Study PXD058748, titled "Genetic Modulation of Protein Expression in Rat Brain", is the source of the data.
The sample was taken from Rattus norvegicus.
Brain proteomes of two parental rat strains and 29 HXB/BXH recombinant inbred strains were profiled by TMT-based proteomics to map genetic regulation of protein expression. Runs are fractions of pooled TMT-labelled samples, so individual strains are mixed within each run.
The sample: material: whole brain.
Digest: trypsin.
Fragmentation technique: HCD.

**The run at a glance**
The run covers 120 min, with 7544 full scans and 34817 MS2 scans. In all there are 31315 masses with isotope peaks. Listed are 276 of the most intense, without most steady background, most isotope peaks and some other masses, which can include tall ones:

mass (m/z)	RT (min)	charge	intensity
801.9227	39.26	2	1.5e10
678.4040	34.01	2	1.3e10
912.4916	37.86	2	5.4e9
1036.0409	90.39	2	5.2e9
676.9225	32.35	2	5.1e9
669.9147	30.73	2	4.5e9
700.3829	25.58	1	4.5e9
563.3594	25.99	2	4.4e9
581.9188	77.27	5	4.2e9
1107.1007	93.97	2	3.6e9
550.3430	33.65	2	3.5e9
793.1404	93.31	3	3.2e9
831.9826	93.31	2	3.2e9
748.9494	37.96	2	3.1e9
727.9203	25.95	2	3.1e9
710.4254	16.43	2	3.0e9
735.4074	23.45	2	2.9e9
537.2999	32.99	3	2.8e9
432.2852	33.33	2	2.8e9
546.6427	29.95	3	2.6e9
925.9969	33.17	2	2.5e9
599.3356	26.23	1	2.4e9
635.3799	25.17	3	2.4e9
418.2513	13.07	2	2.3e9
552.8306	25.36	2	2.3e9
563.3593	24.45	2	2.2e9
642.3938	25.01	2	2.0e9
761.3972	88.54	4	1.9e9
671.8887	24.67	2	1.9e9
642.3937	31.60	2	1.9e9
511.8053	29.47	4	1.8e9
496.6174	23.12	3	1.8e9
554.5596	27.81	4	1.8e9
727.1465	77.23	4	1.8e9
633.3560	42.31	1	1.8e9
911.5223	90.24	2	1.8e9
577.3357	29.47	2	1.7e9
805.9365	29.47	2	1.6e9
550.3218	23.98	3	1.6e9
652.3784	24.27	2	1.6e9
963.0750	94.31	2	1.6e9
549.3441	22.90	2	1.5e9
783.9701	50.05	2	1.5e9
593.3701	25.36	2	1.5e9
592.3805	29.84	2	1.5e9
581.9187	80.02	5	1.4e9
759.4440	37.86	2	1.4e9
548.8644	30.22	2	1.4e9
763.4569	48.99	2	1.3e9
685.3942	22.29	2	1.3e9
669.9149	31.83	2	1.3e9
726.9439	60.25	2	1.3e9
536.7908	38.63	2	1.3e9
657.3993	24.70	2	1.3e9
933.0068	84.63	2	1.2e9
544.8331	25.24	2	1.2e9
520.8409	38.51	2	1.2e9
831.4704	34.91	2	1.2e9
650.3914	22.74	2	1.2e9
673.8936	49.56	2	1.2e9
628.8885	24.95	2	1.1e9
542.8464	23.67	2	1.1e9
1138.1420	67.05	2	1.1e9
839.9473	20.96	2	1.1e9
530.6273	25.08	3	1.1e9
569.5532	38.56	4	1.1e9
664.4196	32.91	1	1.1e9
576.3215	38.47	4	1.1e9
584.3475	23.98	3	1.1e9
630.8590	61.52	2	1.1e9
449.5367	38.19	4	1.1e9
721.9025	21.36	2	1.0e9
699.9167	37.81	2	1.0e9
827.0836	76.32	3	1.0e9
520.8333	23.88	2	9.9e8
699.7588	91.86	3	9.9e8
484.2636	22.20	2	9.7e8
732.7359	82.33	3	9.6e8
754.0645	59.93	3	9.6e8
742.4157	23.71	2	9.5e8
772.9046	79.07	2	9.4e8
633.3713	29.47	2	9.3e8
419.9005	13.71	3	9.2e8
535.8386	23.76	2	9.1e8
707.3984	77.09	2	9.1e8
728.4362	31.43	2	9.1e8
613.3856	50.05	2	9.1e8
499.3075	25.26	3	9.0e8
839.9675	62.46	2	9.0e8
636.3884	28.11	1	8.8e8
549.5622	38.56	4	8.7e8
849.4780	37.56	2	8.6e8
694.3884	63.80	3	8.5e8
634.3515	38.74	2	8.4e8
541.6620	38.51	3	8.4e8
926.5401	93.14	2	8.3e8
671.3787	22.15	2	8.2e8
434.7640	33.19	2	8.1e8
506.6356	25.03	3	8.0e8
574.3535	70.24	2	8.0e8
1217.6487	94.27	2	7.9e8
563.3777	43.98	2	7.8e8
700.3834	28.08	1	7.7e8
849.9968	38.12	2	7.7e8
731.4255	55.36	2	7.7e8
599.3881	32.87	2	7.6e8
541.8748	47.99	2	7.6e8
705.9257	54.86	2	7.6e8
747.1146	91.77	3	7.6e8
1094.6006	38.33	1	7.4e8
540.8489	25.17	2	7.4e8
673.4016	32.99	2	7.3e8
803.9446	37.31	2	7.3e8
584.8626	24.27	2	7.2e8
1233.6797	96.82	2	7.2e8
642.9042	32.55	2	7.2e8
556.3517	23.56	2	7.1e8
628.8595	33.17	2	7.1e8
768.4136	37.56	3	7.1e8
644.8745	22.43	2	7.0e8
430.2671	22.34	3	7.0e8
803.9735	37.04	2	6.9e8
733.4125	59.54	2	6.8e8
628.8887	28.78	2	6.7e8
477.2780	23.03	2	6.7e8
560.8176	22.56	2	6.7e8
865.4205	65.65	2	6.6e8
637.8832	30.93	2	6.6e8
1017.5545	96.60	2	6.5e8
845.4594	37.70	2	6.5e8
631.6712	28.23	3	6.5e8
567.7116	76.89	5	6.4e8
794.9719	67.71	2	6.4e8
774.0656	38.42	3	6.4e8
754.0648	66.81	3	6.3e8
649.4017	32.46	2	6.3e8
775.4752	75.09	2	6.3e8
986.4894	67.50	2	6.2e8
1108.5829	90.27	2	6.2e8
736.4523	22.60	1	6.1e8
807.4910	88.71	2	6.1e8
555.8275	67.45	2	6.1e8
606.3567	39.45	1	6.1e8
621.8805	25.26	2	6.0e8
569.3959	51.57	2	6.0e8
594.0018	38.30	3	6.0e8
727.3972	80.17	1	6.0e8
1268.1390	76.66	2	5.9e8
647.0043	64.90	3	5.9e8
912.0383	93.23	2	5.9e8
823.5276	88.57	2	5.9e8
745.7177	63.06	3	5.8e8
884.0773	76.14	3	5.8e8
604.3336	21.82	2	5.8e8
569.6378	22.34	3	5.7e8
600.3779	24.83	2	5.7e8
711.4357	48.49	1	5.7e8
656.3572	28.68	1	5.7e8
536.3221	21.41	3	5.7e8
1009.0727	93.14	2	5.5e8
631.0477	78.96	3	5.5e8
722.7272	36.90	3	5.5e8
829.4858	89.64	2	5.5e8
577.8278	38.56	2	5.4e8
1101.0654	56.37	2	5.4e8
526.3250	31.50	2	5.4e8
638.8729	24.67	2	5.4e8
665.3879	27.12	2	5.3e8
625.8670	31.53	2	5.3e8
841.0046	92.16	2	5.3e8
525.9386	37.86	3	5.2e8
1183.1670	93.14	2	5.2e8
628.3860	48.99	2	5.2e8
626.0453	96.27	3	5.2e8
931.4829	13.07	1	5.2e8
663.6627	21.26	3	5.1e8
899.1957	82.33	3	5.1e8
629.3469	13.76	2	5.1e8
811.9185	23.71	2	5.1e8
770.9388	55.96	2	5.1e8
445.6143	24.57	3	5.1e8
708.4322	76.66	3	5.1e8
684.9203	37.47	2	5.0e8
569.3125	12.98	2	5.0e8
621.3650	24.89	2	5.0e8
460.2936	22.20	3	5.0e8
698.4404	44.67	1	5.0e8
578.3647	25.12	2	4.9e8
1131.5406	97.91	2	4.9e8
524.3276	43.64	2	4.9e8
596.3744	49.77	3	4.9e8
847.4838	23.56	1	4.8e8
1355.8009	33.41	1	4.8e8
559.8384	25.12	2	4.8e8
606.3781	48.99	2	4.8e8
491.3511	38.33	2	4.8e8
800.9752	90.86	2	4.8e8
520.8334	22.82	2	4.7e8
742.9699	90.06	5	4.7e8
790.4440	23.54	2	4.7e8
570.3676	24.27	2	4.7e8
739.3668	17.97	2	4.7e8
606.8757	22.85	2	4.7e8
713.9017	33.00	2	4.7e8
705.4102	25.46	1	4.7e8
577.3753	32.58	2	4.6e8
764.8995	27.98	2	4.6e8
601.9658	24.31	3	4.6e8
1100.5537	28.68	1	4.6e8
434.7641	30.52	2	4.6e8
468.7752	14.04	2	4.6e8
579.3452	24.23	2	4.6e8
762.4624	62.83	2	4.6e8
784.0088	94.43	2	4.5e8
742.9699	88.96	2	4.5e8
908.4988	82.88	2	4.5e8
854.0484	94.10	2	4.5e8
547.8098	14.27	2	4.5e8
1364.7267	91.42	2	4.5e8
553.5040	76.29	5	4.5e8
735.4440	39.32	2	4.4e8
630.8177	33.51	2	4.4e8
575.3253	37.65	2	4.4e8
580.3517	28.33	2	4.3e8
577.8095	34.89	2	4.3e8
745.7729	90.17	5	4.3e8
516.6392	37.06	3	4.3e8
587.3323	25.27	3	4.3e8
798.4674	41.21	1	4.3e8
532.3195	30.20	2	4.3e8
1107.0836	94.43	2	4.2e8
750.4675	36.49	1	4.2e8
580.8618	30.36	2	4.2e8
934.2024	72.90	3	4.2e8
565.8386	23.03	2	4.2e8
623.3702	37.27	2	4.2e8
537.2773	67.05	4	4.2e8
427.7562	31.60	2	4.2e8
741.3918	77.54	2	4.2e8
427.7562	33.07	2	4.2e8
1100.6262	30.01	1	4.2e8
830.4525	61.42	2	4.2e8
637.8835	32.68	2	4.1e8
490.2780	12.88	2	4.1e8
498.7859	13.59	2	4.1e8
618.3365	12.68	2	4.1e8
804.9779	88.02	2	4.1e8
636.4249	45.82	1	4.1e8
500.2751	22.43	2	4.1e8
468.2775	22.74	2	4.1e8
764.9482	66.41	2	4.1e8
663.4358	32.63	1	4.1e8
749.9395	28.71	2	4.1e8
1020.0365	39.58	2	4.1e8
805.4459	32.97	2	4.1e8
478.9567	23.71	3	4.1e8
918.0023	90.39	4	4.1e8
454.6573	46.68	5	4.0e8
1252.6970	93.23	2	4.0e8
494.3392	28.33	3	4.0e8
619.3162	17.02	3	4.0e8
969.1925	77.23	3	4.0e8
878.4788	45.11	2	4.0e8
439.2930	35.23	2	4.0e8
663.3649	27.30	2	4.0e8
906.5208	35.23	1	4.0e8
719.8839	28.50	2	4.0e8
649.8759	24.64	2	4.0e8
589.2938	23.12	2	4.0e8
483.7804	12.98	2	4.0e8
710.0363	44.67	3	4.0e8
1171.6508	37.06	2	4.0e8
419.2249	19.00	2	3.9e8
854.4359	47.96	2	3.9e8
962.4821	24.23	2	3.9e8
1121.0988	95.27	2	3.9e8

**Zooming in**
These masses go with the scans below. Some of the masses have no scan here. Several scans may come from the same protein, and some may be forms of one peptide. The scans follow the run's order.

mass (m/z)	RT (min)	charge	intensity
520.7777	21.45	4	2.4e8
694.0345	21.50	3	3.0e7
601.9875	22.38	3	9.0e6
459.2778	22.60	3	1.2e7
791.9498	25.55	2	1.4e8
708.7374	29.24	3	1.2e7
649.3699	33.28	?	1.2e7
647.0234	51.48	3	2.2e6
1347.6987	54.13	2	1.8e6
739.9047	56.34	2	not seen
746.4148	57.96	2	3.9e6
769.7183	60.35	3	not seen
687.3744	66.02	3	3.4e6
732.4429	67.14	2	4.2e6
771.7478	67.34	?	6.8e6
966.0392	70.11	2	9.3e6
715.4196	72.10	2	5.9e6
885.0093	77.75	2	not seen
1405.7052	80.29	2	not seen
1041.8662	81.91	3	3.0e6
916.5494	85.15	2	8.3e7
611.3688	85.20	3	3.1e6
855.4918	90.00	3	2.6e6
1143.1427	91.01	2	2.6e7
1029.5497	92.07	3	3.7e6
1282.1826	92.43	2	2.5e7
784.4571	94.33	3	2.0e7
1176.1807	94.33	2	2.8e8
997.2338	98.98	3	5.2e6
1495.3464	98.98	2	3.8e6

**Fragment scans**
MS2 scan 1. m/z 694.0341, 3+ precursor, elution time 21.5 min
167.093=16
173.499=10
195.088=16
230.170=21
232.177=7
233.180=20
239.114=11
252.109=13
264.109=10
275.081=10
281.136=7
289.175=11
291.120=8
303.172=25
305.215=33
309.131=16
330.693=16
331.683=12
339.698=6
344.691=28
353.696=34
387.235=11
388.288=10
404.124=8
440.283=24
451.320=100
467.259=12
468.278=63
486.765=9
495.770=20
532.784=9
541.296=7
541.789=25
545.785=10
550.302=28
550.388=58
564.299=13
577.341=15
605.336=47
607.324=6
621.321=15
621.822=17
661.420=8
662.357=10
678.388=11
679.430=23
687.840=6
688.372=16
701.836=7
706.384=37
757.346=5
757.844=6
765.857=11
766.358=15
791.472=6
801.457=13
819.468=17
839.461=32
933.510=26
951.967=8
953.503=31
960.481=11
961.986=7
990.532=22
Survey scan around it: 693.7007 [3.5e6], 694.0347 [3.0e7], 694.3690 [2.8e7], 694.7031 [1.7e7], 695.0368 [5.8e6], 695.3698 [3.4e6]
Peptide call: [TMTpro]-YHTINGHNC[Carbamidomethyl]EVK[TMTpro] - very strong, 99%
Ions assigned: 451.320 y1, 550.388 y2, 679.430 y3, 839.461 y4, 953.503 y5, 545.785 y6^2, 468.278 b1, 605.336 b2, 303.172 b2^2, 706.384 b3, 353.696 b3^2, 819.468 b4, 933.510 b5, 467.259 b5^2, 990.532 b6, 495.770 b6^2, 564.299 b7^2, 621.321 b8^2, 765.857 b10^2, 661.420 y3-H2O, 344.691 b3-H2O^2, 801.457 b4-H2O, 486.765 b6-H2O^2, 757.346 b10-NH3^2, 440.283 a1, 577.341 a2, 678.388 a3, 791.472 a4, 167.093 int. GH-CO, 195.088 int. GH, 239.114 int. HT, 252.109 int. HN, 275.081 int. NC[Carbamidomethyl], 309.131 int. NGH, 404.124 int. NC[Carbamidomethyl]E, 305.215 tag ion, 621.822 b8^2 iso1, 757.844 b10-NH3^2 iso1, 766.358 b10^2 iso1

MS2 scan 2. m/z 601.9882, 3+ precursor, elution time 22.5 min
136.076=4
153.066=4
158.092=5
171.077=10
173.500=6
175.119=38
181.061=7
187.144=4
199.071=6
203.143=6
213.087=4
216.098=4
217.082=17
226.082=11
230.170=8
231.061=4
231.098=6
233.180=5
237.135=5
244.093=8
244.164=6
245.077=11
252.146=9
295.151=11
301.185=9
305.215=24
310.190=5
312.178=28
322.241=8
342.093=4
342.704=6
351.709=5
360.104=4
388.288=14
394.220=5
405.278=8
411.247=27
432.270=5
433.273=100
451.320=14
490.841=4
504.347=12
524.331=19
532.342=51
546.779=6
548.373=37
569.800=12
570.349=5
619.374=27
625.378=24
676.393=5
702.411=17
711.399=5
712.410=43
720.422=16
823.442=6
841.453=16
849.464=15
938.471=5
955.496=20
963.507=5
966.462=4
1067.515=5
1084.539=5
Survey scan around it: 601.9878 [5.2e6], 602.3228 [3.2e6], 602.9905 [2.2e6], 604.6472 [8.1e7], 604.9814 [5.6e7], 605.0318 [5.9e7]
Peptide call: [TMTpro]-QVSTENESTLVHR - very strong, 99%
Ions assigned: 175.119 y1, 312.178 y2, 411.247 y3, 524.331 y4, 625.378 y5, 712.410 y6, 841.453 y7, 955.496 y8, 1084.539 y9, 433.273 b1, 532.342 b2, 619.374 b3, 720.422 b4, 849.464 b5, 963.507 b6, 158.092 y1-NH3, 295.151 y2-NH3, 394.220 y3-NH3, 823.442 y7-H2O, 938.471 y8-NH3, 1067.515 y9-NH3, 702.411 b4-H2O, 405.278 a1, 504.347 a2, 199.071 int. ES-H2O, 213.087 int. TE-H2O, 216.098 int. EN-CO, 217.082 int. ES, 226.082 int. EN-H2O, 231.098 int. TE, 237.135 int. VH, 244.093 int. EN, 305.215 tag ion

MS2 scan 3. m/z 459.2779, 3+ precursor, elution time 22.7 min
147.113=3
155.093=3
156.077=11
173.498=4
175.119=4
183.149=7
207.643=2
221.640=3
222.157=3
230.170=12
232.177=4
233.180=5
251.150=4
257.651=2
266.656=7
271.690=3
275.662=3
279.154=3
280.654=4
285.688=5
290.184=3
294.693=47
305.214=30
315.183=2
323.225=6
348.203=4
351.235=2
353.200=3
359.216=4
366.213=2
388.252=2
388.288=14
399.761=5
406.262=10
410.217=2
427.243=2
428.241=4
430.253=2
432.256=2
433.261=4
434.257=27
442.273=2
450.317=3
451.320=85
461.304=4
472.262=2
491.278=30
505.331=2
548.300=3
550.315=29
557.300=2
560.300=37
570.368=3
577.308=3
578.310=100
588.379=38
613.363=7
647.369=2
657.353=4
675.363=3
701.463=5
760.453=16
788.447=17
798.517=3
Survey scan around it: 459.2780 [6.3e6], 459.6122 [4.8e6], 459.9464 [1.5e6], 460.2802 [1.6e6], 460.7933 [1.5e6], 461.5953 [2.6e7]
Peptide call: [TMTpro]-EGSPLHK[TMTpro] - very strong, 99%
Ions assigned: 451.320 y1, 588.379 y2, 294.693 y2^2, 701.463 y3, 351.235 y3^2, 798.517 y4, 399.761 y4^2, 434.257 b1, 491.278 b2, 578.310 b3, 675.363 b4, 788.447 b5, 570.368 y2-H2O, 560.300 b3-H2O, 657.353 b4-H2O, 406.262 a1, 550.315 a3, 647.369 a4, 760.453 a5, 251.150 int. LH, 348.203 int. PLH, 305.214 tag ion

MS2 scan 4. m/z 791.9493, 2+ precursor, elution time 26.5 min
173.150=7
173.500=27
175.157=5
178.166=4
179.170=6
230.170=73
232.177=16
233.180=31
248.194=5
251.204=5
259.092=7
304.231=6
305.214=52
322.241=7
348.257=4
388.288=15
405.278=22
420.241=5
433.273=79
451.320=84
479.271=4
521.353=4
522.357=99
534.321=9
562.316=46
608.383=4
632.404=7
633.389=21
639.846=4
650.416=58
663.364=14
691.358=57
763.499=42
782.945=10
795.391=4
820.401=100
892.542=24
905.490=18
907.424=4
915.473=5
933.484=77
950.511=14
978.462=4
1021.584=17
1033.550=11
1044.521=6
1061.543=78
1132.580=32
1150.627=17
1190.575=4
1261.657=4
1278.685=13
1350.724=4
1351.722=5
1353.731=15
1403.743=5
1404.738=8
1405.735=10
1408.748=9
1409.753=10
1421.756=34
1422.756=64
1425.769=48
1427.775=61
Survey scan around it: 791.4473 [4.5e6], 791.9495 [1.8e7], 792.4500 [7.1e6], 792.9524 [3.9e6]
Peptide call: [TMTpro]-QEEELQAK[TMTpro] - very strong, 99%
Ions assigned: 451.320 y1, 522.357 y2, 650.416 y3, 763.499 y4, 892.542 y5, 1021.584 y6, 1150.627 y7, 433.273 b1, 562.316 b2, 691.358 b3, 820.401 b4, 933.484 b5, 1061.543 b6, 1132.580 b7, 632.404 y3-H2O, 633.389 y3-NH3, 915.473 b5-H2O, 1044.521 b6-NH3, 405.278 a1, 534.321 a2, 663.364 a3, 905.490 a5, 1033.550 a6, 782.945 prec-H2O^2, 259.092 int. EE, 305.214 tag ion

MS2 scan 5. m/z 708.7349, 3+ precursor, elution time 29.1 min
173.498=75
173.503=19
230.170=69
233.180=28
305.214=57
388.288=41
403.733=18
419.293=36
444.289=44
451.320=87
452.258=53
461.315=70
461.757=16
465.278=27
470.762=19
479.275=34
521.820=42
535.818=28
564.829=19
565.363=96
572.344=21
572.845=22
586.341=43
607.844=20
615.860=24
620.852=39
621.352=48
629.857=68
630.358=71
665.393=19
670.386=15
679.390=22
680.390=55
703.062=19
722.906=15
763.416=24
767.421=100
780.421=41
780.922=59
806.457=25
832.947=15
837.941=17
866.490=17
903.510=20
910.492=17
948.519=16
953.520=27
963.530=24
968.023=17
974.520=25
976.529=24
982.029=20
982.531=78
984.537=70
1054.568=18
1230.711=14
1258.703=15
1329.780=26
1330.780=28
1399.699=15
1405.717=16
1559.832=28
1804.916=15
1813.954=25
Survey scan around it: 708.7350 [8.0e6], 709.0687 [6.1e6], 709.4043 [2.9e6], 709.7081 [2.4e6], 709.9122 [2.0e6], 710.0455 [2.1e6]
Peptide call: [TMTpro]-RPPSQSLTSVSDNK[TMTpro] - very strong, 99%
Ions assigned: 451.320 y1, 565.363 y2, 680.390 y3, 767.421 y4, 866.490 y5, 953.520 y6, 1054.568 y7, 461.315 b1, 479.275 b6^2, 535.818 b7^2, 586.341 b8^2, 1258.703 b9, 629.857 b9^2, 679.390 b10^2, 722.906 b11^2, 1559.832 b12, 780.421 b12^2, 470.762 b6-NH3^2, 620.852 b9-H2O^2, 670.386 b10-H2O^2, 1230.711 a9, 703.062 prec-NH3^3, 305.214 tag ion, 621.352 b9-H2O^2 iso1, 630.358 b9^2 iso1, 780.922 b12^2 iso1

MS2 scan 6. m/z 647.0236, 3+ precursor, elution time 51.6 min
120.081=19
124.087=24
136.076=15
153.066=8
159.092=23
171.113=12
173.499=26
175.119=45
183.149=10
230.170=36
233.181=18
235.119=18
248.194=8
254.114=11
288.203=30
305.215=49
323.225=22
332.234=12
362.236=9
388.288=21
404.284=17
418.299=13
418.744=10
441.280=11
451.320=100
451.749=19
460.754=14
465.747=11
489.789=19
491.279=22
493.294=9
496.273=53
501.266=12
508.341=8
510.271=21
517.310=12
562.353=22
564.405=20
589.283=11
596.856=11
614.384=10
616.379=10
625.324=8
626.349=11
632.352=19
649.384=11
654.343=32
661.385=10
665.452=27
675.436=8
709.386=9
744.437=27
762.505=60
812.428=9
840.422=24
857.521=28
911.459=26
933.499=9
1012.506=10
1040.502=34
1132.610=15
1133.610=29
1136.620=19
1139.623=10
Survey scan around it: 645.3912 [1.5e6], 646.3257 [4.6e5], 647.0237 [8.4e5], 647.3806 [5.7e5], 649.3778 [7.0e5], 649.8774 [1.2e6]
Peptide call: [TMTpro]-GEYWAEHPTIK[TMTpro] - very strong, 99%
Ions assigned: 451.320 y1, 564.405 y2, 665.452 y3, 762.505 y4, 362.236 b1, 491.279 b2, 654.343 b3, 840.422 b4, 911.459 b5, 1040.502 b6, 589.283 b7^2, 441.280 y5-H2O^2, 626.349 a3, 812.428 a4, 1012.506 a6, 136.076 Y immonium, 159.092 W immonium, 305.215 tag ion

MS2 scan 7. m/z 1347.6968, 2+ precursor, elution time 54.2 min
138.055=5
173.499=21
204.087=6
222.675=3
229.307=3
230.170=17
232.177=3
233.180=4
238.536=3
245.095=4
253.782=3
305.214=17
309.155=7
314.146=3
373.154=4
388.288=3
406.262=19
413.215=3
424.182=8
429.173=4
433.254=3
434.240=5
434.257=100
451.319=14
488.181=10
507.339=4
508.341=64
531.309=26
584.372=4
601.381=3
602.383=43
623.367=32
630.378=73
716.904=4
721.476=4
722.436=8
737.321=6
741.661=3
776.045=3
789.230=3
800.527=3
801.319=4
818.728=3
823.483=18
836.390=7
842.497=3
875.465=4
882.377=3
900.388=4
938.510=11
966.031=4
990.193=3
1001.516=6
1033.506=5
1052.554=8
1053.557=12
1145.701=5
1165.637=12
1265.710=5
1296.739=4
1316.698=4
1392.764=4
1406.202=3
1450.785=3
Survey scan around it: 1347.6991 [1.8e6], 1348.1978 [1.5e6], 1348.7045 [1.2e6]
Peptide call: [TMTpro]-EPVPM[Oxidation]QDQGQVLNDTVDGK[TMTpro] - very strong, 99%
Ions assigned: 451.319 y1, 508.341 y2, 623.367 y3, 722.436 y4, 823.483 y5, 938.510 y6, 1052.554 y7, 1165.637 y8, 1392.764 y10, 434.257 b1, 531.309 b2, 630.378 b3, 1053.557 b7-CH4SO, 406.262 a1, 602.383 a3, 245.095 int. PM[Oxidation], 314.146 int. QGQ, 373.154 int. PM[Oxidation]Q, 413.215 int. QGQV, 429.173 int. QDQG, 488.181 int. PM[Oxidation]QD, 305.214 tag ion

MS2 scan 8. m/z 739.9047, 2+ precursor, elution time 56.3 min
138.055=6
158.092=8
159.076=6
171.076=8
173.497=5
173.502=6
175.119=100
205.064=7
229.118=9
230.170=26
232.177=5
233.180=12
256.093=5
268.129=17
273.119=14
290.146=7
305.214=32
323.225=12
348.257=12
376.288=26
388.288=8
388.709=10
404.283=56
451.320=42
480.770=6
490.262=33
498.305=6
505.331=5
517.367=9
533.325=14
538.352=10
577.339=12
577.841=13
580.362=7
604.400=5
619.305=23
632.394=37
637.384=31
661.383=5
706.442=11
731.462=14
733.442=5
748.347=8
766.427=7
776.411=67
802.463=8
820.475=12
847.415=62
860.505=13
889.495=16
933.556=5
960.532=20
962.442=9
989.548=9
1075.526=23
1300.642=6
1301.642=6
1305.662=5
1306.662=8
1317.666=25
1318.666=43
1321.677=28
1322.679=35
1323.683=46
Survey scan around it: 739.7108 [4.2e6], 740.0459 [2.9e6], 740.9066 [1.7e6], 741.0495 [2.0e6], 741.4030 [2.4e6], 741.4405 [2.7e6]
Peptide call: [TMTpro]-VLDVEETVDR - very strong, 99%
Ions assigned: 175.119 y1, 290.146 y2, 490.262 y4, 619.305 y5, 748.347 y6, 847.415 y7, 962.442 y8, 1075.526 y9, 404.283 b1, 517.367 b2, 632.394 b3, 731.462 b4, 860.505 b5, 989.548 b6, 158.092 y1-NH3, 273.119 y2-NH3, 376.288 a1, 604.400 a3, 305.214 tag ion
Probable second peptide in the scan: [TMTpro]-VEQDLAM[Oxidation]GTDAEGEK[TMTpro] (3+, m/z 739.71): 451.320 y1, 533.325 b2, 580.362 y2, 637.384 y3, 661.383 b3, 766.427 y4, 776.411 b4, 889.495 b5, 960.532 b6

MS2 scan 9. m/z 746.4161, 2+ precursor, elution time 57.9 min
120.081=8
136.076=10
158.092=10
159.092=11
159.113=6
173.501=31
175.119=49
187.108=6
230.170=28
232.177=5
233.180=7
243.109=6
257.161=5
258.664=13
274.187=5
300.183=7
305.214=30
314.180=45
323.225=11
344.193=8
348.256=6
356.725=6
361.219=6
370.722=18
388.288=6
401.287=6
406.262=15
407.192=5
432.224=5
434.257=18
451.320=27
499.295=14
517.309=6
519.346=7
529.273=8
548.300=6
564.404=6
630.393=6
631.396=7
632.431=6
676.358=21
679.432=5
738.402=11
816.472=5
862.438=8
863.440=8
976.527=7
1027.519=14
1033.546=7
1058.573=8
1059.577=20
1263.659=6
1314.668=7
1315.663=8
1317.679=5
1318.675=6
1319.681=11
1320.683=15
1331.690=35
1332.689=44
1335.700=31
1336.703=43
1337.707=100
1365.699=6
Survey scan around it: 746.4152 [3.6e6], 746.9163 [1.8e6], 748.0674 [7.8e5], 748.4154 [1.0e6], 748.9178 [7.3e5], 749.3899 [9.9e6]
Peptide call: [TMTpro]-ENQWLGVSVR - very strong, 99%
Ions assigned: 175.119 y1, 274.187 y2, 361.219 y3, 517.309 y5, 630.393 y6, 816.472 y7, 1058.573 y9, 434.257 b1, 548.300 b2, 676.358 b3, 862.438 b4, 158.092 y1-NH3, 257.161 y2-NH3, 344.193 y3-NH3, 499.295 y5-H2O, 406.262 a1, 159.092 W immonium, 305.214 tag ion, 863.440 b4 iso1

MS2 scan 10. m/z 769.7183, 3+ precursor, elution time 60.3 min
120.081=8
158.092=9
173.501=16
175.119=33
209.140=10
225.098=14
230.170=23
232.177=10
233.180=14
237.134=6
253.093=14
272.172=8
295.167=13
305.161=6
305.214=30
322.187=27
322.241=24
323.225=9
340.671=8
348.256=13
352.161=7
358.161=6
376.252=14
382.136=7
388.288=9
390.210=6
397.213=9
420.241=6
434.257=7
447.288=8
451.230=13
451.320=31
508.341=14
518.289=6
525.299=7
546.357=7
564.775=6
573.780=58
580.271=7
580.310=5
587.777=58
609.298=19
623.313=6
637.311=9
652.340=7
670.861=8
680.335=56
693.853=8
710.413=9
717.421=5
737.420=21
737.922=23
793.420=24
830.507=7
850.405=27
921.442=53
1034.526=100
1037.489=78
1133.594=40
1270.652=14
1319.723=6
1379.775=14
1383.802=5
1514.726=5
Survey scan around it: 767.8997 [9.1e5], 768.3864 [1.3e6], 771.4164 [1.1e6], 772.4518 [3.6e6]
Peptide call: [TMTpro]-SGC[Carbamidomethyl]AIEDHVIAGNVEEFR - very strong, 99%
Ions assigned: 175.119 y1, 322.187 y2, 451.230 y3, 580.271 y4, 850.405 y7, 921.442 y8, 1034.526 y9, 1133.594 y10, 1270.652 y11, 1514.726 y13, 609.298 b3, 680.335 b4, 793.420 b5, 1037.489 b7, 587.777 b8^2, 637.311 b9^2, 693.853 b10^2, 158.092 y1-NH3, 305.161 y2-NH3, 652.340 a4, 209.140 int. HV-CO, 225.098 int. DH-CO, 237.134 int. HV, 253.093 int. DH, 352.161 int. DHV, 358.161 int. IED, 382.136 int. EDH, 120.081 F immonium, 305.214 tag ion

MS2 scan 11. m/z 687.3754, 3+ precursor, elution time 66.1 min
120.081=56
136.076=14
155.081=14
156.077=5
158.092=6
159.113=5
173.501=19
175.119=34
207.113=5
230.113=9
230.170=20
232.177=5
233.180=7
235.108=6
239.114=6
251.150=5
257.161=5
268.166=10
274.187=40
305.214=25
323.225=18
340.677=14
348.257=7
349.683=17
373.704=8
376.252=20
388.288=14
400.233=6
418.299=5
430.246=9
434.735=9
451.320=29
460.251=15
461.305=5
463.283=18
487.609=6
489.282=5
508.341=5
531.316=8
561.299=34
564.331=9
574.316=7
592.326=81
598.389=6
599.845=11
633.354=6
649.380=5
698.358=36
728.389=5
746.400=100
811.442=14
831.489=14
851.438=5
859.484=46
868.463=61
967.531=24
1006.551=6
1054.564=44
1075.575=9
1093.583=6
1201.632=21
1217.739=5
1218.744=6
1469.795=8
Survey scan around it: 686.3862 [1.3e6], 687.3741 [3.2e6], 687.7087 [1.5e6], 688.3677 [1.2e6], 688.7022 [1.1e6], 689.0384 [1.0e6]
Peptide call: [TMTpro]-ASEPGLFSVGLHTGEVR - very strong, 99%
Ions assigned: 175.119 y1, 274.187 y2, 460.251 y4, 561.299 y5, 698.358 y6, 349.683 y6^2, 811.442 y7, 868.463 y8, 434.735 y8^2, 967.531 y9, 1054.564 y10, 1201.632 y11, 376.252 b1, 463.283 b2, 592.326 b3, 746.400 b5, 859.484 b6, 1006.551 b7, 1093.583 b8, 158.092 y1-NH3, 257.161 y2-NH3, 340.677 y6-H2O^2, 851.438 y8-NH3, 574.316 b3-H2O, 728.389 b5-H2O, 1075.575 b8-H2O, 348.257 a1, 564.331 a3, 831.489 a6, 155.081 int. PG, 207.113 int. FS-CO, 235.108 int. FS, 239.114 int. HT, 251.150 int. LH, 268.166 int. PGL, 120.081 F immonium, 305.214 tag ion

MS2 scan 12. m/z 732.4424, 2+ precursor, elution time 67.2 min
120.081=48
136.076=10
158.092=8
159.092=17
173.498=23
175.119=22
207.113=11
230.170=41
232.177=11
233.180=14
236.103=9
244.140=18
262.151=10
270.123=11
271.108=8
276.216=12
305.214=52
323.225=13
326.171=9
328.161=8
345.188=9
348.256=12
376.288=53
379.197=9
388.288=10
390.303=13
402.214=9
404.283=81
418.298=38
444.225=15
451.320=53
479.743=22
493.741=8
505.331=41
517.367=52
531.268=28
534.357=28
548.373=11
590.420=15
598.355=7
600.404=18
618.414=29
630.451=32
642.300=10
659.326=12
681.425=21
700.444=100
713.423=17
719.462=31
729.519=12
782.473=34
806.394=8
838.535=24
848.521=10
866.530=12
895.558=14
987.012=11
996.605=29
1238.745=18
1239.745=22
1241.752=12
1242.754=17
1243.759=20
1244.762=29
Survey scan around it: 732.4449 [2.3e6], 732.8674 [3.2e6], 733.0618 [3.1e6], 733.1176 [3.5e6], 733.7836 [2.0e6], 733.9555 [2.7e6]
Peptide call: [TMTpro]-VTITFM[Oxidation]K[TMTpro] - very strong, 99%
Ions assigned: 451.320 y1, 598.355 y2, 404.283 b1, 505.331 b2, 618.414 b3, 719.462 b4, 866.530 b5, 534.357 y2-CH4SO, 681.425 y3-CH4SO, 782.473 y4-CH4SO, 895.558 y5-CH4SO, 996.605 y6-CH4SO, 600.404 b3-H2O, 848.521 b5-H2O, 376.288 a1, 590.420 a3, 838.535 a5, 700.444 prec-CH4SO^2, 120.081 F immonium, 305.214 tag ion

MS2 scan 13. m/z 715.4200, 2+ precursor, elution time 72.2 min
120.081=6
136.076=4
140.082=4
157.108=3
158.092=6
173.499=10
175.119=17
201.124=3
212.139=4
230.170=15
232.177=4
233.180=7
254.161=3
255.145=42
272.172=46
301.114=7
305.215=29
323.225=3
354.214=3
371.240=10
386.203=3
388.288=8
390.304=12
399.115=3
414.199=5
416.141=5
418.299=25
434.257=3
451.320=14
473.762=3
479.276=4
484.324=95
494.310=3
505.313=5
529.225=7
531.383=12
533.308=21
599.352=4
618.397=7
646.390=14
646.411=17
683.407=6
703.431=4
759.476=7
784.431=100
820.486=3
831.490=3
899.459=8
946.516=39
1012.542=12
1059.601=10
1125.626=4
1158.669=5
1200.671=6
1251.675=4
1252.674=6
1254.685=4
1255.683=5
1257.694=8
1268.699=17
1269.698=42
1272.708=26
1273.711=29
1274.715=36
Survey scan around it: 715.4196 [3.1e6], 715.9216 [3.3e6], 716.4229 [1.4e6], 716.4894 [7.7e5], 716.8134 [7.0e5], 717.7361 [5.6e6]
Peptide call: [TMTpro]-LLDGQDLVPR - very strong, 99%
Ions assigned: 175.119 y1, 272.172 y2, 371.240 y3, 484.324 y4, 599.352 y5, 784.431 y7, 899.459 y8, 1012.542 y9, 418.299 b1, 531.383 b2, 646.411 b3, 703.431 b4, 831.490 b5, 946.516 b6, 1059.601 b7, 1158.669 b8, 157.108 y1-H2O, 158.092 y1-NH3, 254.161 y2-H2O, 255.145 y2-NH3, 354.214 y3-NH3, 390.304 a1, 301.114 int. DGQ, 414.199 int. LDGQ, 416.141 int. DGQD, 305.215 tag ion

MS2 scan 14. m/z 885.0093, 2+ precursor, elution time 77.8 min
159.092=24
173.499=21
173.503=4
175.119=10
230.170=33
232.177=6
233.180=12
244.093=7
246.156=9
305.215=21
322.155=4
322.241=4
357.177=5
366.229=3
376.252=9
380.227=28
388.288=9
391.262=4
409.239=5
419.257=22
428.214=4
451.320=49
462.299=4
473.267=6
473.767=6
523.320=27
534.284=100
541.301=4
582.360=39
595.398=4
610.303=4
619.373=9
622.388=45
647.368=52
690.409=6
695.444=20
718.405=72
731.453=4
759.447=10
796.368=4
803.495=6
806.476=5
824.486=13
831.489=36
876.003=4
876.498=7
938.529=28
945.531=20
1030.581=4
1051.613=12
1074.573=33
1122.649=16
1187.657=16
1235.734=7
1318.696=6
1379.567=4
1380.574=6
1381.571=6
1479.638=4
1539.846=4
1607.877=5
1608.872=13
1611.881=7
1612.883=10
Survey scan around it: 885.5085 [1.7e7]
Peptide call: [TMTpro]-NDIAINELMK[TMTpro] - very strong, 99%
Ions assigned: 451.320 y1, 582.360 y2, 695.444 y3, 824.486 y4, 938.529 y5, 1051.613 y6, 1122.649 y7, 1235.734 y8, 419.257 b1, 534.284 b2, 647.368 b3, 718.405 b4, 831.489 b5, 945.531 b6, 1074.573 b7, 1187.657 b8, 1318.696 b9, 806.476 y4-H2O, 391.262 a1, 619.373 a3, 690.409 a4, 803.495 a5, 876.003 prec-H2O^2, 876.498 prec-NH3^2, 244.093 int. NE, 357.177 int. INE, 428.214 int. AINE, 305.215 tag ion

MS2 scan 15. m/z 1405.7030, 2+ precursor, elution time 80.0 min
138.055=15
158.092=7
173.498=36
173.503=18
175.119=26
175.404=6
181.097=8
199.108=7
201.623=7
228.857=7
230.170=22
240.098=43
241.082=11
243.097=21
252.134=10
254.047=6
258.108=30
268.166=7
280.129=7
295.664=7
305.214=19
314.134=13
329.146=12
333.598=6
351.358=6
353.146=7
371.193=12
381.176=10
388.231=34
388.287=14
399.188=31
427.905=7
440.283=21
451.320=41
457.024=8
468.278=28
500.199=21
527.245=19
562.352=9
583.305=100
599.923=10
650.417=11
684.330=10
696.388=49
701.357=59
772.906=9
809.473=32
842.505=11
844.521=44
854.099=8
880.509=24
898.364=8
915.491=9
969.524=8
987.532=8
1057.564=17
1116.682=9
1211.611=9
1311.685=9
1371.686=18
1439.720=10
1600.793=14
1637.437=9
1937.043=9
Peptide call: [TMTpro]-YDILASEDVEGQEAATLPSEGGVR - very strong, 99%
Ions assigned: 175.119 y1, 388.231 y4, 701.357 y7, 915.491 y9, 1057.564 y11, 1371.686 y14, 468.278 b1, 583.305 b2, 696.388 b3, 809.473 b4, 880.509 b5, 1211.611 b8, 1439.720 b10, 158.092 y1-NH3, 684.330 y7-NH3, 440.283 a1, 240.098 int. QE-H2O, 258.108 int. QE, 314.134 int. PSE, 329.146 int. QEA, 527.245 int. PSEGGV, 305.214 tag ion

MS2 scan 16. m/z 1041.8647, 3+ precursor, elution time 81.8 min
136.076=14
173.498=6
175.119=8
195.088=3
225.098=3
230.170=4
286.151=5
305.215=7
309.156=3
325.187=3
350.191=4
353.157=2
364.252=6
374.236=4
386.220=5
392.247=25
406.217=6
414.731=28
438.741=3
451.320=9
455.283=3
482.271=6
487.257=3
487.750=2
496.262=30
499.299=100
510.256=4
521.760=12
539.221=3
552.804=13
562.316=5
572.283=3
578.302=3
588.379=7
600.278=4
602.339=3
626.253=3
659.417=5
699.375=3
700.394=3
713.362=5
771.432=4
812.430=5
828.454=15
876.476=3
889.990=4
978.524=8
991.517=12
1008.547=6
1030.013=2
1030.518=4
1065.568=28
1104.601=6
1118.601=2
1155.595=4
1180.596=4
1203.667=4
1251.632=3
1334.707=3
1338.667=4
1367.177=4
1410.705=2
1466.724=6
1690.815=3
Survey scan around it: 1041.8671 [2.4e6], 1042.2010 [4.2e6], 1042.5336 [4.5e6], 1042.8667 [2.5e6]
Peptide call: [TMTpro]-SPPNAGYLVMVSHGASADGPPSLDPVQR - very strong, 99%
Ions assigned: 175.119 y1, 499.299 y4, 1008.547 y9, 1065.568 y10, 1180.596 y11, 1251.632 y12, 1338.667 y13, 1466.724 y15, 1690.815 y17, 392.247 b1, 700.394 b4, 771.432 b5, 828.454 b6, 991.517 b7, 1104.601 b8, 1203.667 b9, 1334.707 b10, 1030.013 b18^2, 286.151 y2-NH3, 482.271 y4-NH3, 496.262 y9-NH3^2, 364.252 a1, 195.088 int. HG, 225.098 int. SH, 309.156 int. PPN, 325.187 int. PVQ, 353.157 int. SHGA, 510.256 int. PPSLD, 600.278 int. PPNAGY, 136.076 Y immonium, 305.215 tag ion, 1030.518 b18^2 iso1

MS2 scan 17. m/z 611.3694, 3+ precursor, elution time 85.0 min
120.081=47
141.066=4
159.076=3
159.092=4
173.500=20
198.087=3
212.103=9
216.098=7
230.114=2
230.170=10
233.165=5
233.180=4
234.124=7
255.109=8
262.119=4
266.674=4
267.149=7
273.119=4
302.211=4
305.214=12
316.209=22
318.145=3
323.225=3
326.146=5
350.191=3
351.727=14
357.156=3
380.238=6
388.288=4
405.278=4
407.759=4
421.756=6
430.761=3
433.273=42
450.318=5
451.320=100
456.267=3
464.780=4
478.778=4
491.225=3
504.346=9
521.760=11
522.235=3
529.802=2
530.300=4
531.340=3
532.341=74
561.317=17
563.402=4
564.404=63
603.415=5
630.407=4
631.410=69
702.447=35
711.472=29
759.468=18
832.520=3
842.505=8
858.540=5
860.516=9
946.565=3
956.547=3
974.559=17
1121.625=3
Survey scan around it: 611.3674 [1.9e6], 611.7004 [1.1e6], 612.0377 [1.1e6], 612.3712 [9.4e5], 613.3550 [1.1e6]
Peptide call: [TMTpro]-QVVAGTNFFIK[TMTpro] - very strong, 99%
Ions assigned: 451.320 y1, 564.404 y2, 711.472 y3, 858.540 y4, 433.273 b1, 532.341 b2, 631.410 b3, 702.447 b4, 759.468 b5, 860.516 b6, 974.559 b7, 1121.625 b8, 842.505 b6-H2O, 956.547 b7-H2O, 405.278 a1, 504.346 a2, 603.415 a3, 832.520 a6, 946.565 a7, 141.066 int. GT-H2O, 159.076 int. GT, 198.087 int. TN-H2O, 212.103 int. AGT-H2O, 216.098 int. TN, 230.114 int. AGT, 234.124 int. NF-CO, 255.109 int. GTN-H2O, 262.119 int. NF, 273.119 int. GTN, 120.081 F immonium, 305.214 tag ion

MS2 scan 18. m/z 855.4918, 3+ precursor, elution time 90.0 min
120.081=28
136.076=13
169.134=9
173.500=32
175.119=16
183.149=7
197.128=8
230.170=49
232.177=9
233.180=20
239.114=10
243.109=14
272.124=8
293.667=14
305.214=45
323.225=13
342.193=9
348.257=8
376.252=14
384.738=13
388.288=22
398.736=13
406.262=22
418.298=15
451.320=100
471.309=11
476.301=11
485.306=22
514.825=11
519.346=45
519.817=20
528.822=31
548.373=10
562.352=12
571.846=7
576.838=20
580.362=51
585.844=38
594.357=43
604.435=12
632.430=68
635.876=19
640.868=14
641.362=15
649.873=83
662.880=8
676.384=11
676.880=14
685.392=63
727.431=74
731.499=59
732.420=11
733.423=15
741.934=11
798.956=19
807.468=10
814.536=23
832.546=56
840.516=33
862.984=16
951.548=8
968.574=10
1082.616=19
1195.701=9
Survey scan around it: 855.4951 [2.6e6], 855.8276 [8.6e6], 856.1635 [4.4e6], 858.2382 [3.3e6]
Peptide call: [TMTpro]-TLIVTHSNQALNQLFEK[TMTpro] - very strong, 99%
Ions assigned: 451.320 y1, 580.362 y2, 727.431 y3, 840.516 y4, 968.574 y5, 1082.616 y6, 1195.701 y7, 406.262 b1, 519.346 b2, 632.430 b3, 731.499 b4, 832.546 b5, 485.306 b6^2, 528.822 b7^2, 585.844 b8^2, 649.873 b9^2, 685.392 b10^2, 741.934 b11^2, 798.956 b12^2, 862.984 b13^2, 562.352 y2-H2O, 951.548 y5-NH3, 814.536 b5-H2O, 476.301 b6-H2O^2, 519.817 b7-H2O^2, 576.838 b8-H2O^2, 640.868 b9-H2O^2, 641.362 b9-NH3^2, 676.384 b10-H2O^2, 676.880 b10-NH3^2, 733.423 b11-NH3^2, 604.435 a3, 239.114 int. TH, 243.109 int. NQ, 120.081 F immonium, 305.214 tag ion

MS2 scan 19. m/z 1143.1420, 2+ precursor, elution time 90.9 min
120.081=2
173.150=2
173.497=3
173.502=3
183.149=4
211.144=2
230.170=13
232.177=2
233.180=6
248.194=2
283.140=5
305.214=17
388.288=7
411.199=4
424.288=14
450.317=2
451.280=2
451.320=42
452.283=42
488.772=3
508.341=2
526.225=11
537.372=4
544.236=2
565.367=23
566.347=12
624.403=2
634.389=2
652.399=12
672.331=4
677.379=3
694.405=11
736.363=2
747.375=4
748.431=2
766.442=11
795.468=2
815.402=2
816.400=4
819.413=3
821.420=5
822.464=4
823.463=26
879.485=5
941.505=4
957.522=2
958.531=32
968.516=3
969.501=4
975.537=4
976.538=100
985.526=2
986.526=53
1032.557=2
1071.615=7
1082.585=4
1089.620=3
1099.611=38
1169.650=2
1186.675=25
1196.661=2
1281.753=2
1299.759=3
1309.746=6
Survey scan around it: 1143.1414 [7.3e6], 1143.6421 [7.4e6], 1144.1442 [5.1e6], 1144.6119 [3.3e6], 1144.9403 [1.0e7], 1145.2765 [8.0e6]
Peptide call: [TMTpro]-FLSNGYIPIPGQQDK[TMTpro] - very strong, 99%
Ions assigned: 451.320 y1, 566.347 y2, 694.405 y3, 822.464 y4, 879.485 y5, 976.538 y6, 1089.620 y7, 1186.675 y8, 1299.759 y9, 452.283 b1, 565.367 b2, 652.399 b3, 766.442 b4, 823.463 b5, 986.526 b6, 1099.611 b7, 1196.661 b8, 1309.746 b9, 677.379 y3-NH3, 958.531 y6-H2O, 1071.615 y7-H2O, 1169.650 y8-NH3, 1281.753 y9-H2O, 634.389 b3-H2O, 748.431 b4-H2O, 968.516 b6-H2O, 969.501 b6-NH3, 1082.585 b7-NH3, 424.288 a1, 537.372 a2, 624.403 a3, 795.468 a5, 183.149 int. IP-CO, 211.144 int. IP, 283.140 int. PGQ, 411.199 int. PGQQ, 526.225 int. PGQQD, 120.081 F immonium, 305.214 tag ion

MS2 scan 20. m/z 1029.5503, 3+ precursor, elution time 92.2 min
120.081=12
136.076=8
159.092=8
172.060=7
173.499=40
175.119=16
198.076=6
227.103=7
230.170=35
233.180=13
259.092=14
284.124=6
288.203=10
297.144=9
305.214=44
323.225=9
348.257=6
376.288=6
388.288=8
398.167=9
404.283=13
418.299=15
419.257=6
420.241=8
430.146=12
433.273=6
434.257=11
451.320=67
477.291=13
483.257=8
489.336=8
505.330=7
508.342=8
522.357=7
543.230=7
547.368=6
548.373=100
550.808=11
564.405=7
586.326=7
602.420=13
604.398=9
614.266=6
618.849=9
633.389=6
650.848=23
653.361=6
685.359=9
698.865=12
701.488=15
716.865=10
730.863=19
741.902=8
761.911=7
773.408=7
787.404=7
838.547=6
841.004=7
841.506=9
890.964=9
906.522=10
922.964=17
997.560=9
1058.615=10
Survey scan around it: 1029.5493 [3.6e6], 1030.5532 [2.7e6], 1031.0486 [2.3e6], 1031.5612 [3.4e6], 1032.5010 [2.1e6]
Peptide call: [TMTpro]-LALVHDM[Oxidation]AEC[Carbamidomethyl]IVGDIAPADNIPK[TMTpro] - very strong, 99%
Ions assigned: 451.320 y1, 548.373 y2, 1058.615 y7, 418.299 b1, 489.336 b2, 602.420 b3, 701.488 b4, 838.547 b5, 477.291 b6^2, 550.808 b7^2, 586.326 b8^2, 650.848 b9^2, 730.863 b10^2, 787.404 b11^2, 922.964 b14^2, 284.124 int. PAD, 398.167 int. PADN, 305.214 tag ion

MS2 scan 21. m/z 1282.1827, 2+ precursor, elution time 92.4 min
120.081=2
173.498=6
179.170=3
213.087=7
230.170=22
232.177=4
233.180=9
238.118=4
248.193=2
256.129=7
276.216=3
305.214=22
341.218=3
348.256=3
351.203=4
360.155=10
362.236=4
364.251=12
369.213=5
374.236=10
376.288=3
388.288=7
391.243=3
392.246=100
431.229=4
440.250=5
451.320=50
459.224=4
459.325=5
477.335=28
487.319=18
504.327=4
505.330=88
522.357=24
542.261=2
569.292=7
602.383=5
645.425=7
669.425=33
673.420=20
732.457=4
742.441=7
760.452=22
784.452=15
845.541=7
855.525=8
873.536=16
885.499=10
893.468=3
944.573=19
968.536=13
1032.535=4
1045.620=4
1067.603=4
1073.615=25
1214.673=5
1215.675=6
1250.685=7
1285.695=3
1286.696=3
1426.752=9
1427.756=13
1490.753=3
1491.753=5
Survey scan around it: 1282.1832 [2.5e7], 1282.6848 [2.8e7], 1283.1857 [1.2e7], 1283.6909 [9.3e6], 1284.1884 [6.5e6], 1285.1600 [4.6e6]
Peptide call: [TMTpro]-SLPASLAEPDFVM[Oxidation]TDFAK[TMTpro] - very strong, 99%
Ions assigned: 451.320 y1, 522.357 y2, 669.425 y3, 784.452 y4, 885.499 y5, 1032.535 y6, 1490.753 y10, 392.246 b1, 505.330 b2, 602.383 b3, 673.420 b4, 760.452 b5, 873.536 b6, 944.573 b7, 1073.615 b8, 1285.695 b10, 968.536 y6-CH4SO, 1067.603 y7-CH4SO, 1214.673 y8-CH4SO, 1426.752 y10-CH4SO, 487.319 b2-H2O, 742.441 b5-H2O, 855.525 b6-H2O, 364.251 a1, 477.335 a2, 645.425 a4, 732.457 a5, 845.541 a6, 1045.620 a8, 213.087 int. PD, 238.118 int. PAS-H2O, 256.129 int. PAS, 360.155 int. PDF, 369.213 int. LPAS, 440.250 int. PASLA, 459.224 int. PDFV, 569.292 int. PASLAE, 120.081 F immonium, 305.214 tag ion, 1215.675 y8-CH4SO iso1, 1286.696 b10 iso1, 1427.756 y10-CH4SO iso1

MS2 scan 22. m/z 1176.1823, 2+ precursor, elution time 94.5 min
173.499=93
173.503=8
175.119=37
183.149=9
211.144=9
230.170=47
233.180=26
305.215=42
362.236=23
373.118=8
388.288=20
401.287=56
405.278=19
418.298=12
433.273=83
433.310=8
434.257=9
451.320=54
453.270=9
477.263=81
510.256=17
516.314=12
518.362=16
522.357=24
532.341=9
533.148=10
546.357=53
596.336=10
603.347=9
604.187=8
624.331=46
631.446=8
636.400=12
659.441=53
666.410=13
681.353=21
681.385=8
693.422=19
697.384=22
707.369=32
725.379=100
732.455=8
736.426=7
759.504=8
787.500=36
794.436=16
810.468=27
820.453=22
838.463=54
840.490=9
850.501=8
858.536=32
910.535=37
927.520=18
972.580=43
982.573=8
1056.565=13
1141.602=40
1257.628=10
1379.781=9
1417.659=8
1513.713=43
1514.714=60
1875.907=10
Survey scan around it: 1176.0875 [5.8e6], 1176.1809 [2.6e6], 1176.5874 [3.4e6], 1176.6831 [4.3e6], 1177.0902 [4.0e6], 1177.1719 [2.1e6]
Peptide call: [TMTpro]-QLLQANPILESFGNAK[TMTpro] - very strong, 99%
Ions assigned: 451.320 y1, 522.357 y2, 636.400 y3, 693.422 y4, 840.490 y5, 927.520 y6, 1056.565 y7, 1379.781 y10, 433.273 b1, 546.357 b2, 659.441 b3, 787.500 b4, 858.536 b5, 972.580 b6, 433.310 y1-H2O, 681.385 y10-H2O^2, 405.278 a1, 518.362 a2, 631.446 a3, 759.504 a4, 453.270 int. PILE, 305.215 tag ion
Probable second peptide in the scan: [TMTpro]-GDFTIPC[Carbamidomethyl]DC[Carbamidomethyl]APPLSDLLR (2+, m/z 1176.09): 175.119 y1, 401.287 y3, 477.263 b2, 516.314 y4, 603.347 y5, 624.331 b3, 725.379 b4, 838.463 b5, 910.535 y8, 1141.602 y10, 1513.713 y13

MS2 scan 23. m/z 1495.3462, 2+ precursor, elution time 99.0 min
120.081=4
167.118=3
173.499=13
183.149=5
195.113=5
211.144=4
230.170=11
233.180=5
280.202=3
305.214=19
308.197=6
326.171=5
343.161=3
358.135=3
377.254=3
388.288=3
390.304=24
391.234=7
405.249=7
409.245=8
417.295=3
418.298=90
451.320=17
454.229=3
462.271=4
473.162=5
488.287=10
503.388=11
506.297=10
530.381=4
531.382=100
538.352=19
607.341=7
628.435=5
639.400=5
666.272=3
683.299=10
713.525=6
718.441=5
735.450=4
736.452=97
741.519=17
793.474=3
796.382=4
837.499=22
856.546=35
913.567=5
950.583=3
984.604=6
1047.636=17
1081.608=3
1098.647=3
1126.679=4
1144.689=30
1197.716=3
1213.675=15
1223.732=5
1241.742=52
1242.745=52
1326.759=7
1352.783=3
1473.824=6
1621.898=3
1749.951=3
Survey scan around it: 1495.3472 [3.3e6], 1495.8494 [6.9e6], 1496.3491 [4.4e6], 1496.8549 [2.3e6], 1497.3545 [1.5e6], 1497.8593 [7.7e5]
Peptide call: [TMTpro]-LLPIDGANDLFFQPPPLTPTSK[TMTpro] - very strong, 99%
Ions assigned: 451.320 y1, 538.352 y2, 639.400 y3, 736.452 y4, 837.499 y5, 950.583 y6, 1047.636 y7, 1144.689 y8, 1241.742 y9, 418.298 b1, 531.382 b2, 628.435 b3, 741.519 b4, 856.546 b5, 913.567 b6, 984.604 b7, 1098.647 b8, 1213.675 b9, 1326.759 b10, 1473.824 b11, 718.441 y4-H2O, 1126.679 y8-H2O, 1223.732 y9-H2O, 1352.783 y10-NH3, 390.304 a1, 503.388 a2, 713.525 a4, 167.118 int. PP-CO, 183.149 int. LP-CO, 195.113 int. PP, 211.144 int. LP, 308.197 int. PPL, 326.171 int. PID, 343.161 int. NDL, 358.135 int. DGAN, 405.249 int. PPPL, 409.245 int. PPLT, 454.229 int. PIDGA, 506.297 int. PPPLT, 607.341 int. PPLTPT, 120.081 F immonium, 305.214 tag ion, 1242.745 y9 iso1

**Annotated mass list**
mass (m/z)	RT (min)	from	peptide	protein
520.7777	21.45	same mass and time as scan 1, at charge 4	[TMTpro]-YHTINGHNC[Carbamidomethyl]EVK[TMTpro]	Hnrnpa3
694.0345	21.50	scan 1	[TMTpro]-YHTINGHNC[Carbamidomethyl]EVK[TMTpro]	Hnrnpa3
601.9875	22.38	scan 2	[TMTpro]-QVSTENESTLVHR	Mycbp2
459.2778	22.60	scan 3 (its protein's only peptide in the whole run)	[TMTpro]-EGSPLHK[TMTpro]	Clip2 (rests on one peptide)
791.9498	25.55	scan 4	[TMTpro]-QEEELQAK[TMTpro]	Myh10
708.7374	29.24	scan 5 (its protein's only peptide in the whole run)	[TMTpro]-RPPSQSLTSVSDNK[TMTpro]	Sh3kbp1 (rests on one peptide)
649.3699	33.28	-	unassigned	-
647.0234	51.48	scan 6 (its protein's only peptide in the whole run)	[TMTpro]-GEYWAEHPTIK[TMTpro]	Herc4 (rests on one peptide)
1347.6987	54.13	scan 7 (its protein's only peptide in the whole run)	[TMTpro]-EPVPM[Oxidation]QDQGQVLNDTVDGK[TMTpro]	Rasa1 (rests on one peptide)
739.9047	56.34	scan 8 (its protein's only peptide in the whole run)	[TMTpro]-VLDVEETVDR	Ccdc85a (rests on one peptide)
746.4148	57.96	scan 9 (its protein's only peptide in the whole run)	[TMTpro]-ENQWLGVSVR	Itga7 (rests on one peptide)
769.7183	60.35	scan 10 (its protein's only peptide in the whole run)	[TMTpro]-SGC[Carbamidomethyl]AIEDHVIAGNVEEFR	Atg4c (rests on one peptide)
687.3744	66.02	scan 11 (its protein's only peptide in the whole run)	[TMTpro]-ASEPGLFSVGLHTGEVR	Pcdhga7 (rests on one peptide)
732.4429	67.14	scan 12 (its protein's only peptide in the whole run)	[TMTpro]-VTITFM[Oxidation]K[TMTpro]	Ppp5c (rests on one peptide)
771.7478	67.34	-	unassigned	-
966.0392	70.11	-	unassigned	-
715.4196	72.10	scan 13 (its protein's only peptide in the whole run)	[TMTpro]-LLDGQDLVPR	Fam234a (rests on one peptide)
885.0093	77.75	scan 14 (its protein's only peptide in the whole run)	[TMTpro]-NDIAINELMK[TMTpro]	Psmd7 (rests on one peptide)
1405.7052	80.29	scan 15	[TMTpro]-YDILASEDVEGQEAATLPSEGGVR	Cd2bp2
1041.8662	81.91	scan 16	[TMTpro]-SPPNAGYLVMVSHGASADGPPSLDPVQR	Cspg4
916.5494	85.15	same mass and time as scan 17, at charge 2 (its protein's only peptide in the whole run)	[TMTpro]-QVVAGTNFFIK[TMTpro]	Cstb (rests on one peptide)
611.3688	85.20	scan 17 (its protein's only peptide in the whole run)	[TMTpro]-QVVAGTNFFIK[TMTpro]	Cstb (rests on one peptide)
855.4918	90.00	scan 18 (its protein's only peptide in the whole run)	[TMTpro]-TLIVTHSNQALNQLFEK[TMTpro]	Aqr (rests on one peptide)
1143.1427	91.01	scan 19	[TMTpro]-FLSNGYIPIPGQQDK[TMTpro]	Myh10
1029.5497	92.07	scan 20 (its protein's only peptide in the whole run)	[TMTpro]-LALVHDM[Oxidation]AEC[Carbamidomethyl]IVGDIAPADNIPK[TMTpro]	Hddc2 (rests on one peptide)
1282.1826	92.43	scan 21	[TMTpro]-SLPASLAEPDFVM[Oxidation]TDFAK[TMTpro]	Uba1
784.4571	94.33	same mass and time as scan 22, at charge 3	[TMTpro]-QLLQANPILESFGNAK[TMTpro]	Myh10
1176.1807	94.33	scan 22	[TMTpro]-QLLQANPILESFGNAK[TMTpro]	Myh10
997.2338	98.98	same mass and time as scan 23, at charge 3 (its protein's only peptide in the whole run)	[TMTpro]-LLPIDGANDLFFQPPPLTPTSK[TMTpro]	Oga (rests on one peptide)
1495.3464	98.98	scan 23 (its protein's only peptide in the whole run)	[TMTpro]-LLPIDGANDLFFQPPPLTPTSK[TMTpro]	Oga (rests on one peptide)

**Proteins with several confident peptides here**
- Scans 4, 19 and 22: 3 peptides of Myosin-10 (Myh10, Q9JLT0). These scans cover residues 217-232, 309-323 and 850-857 of its 1976 residues.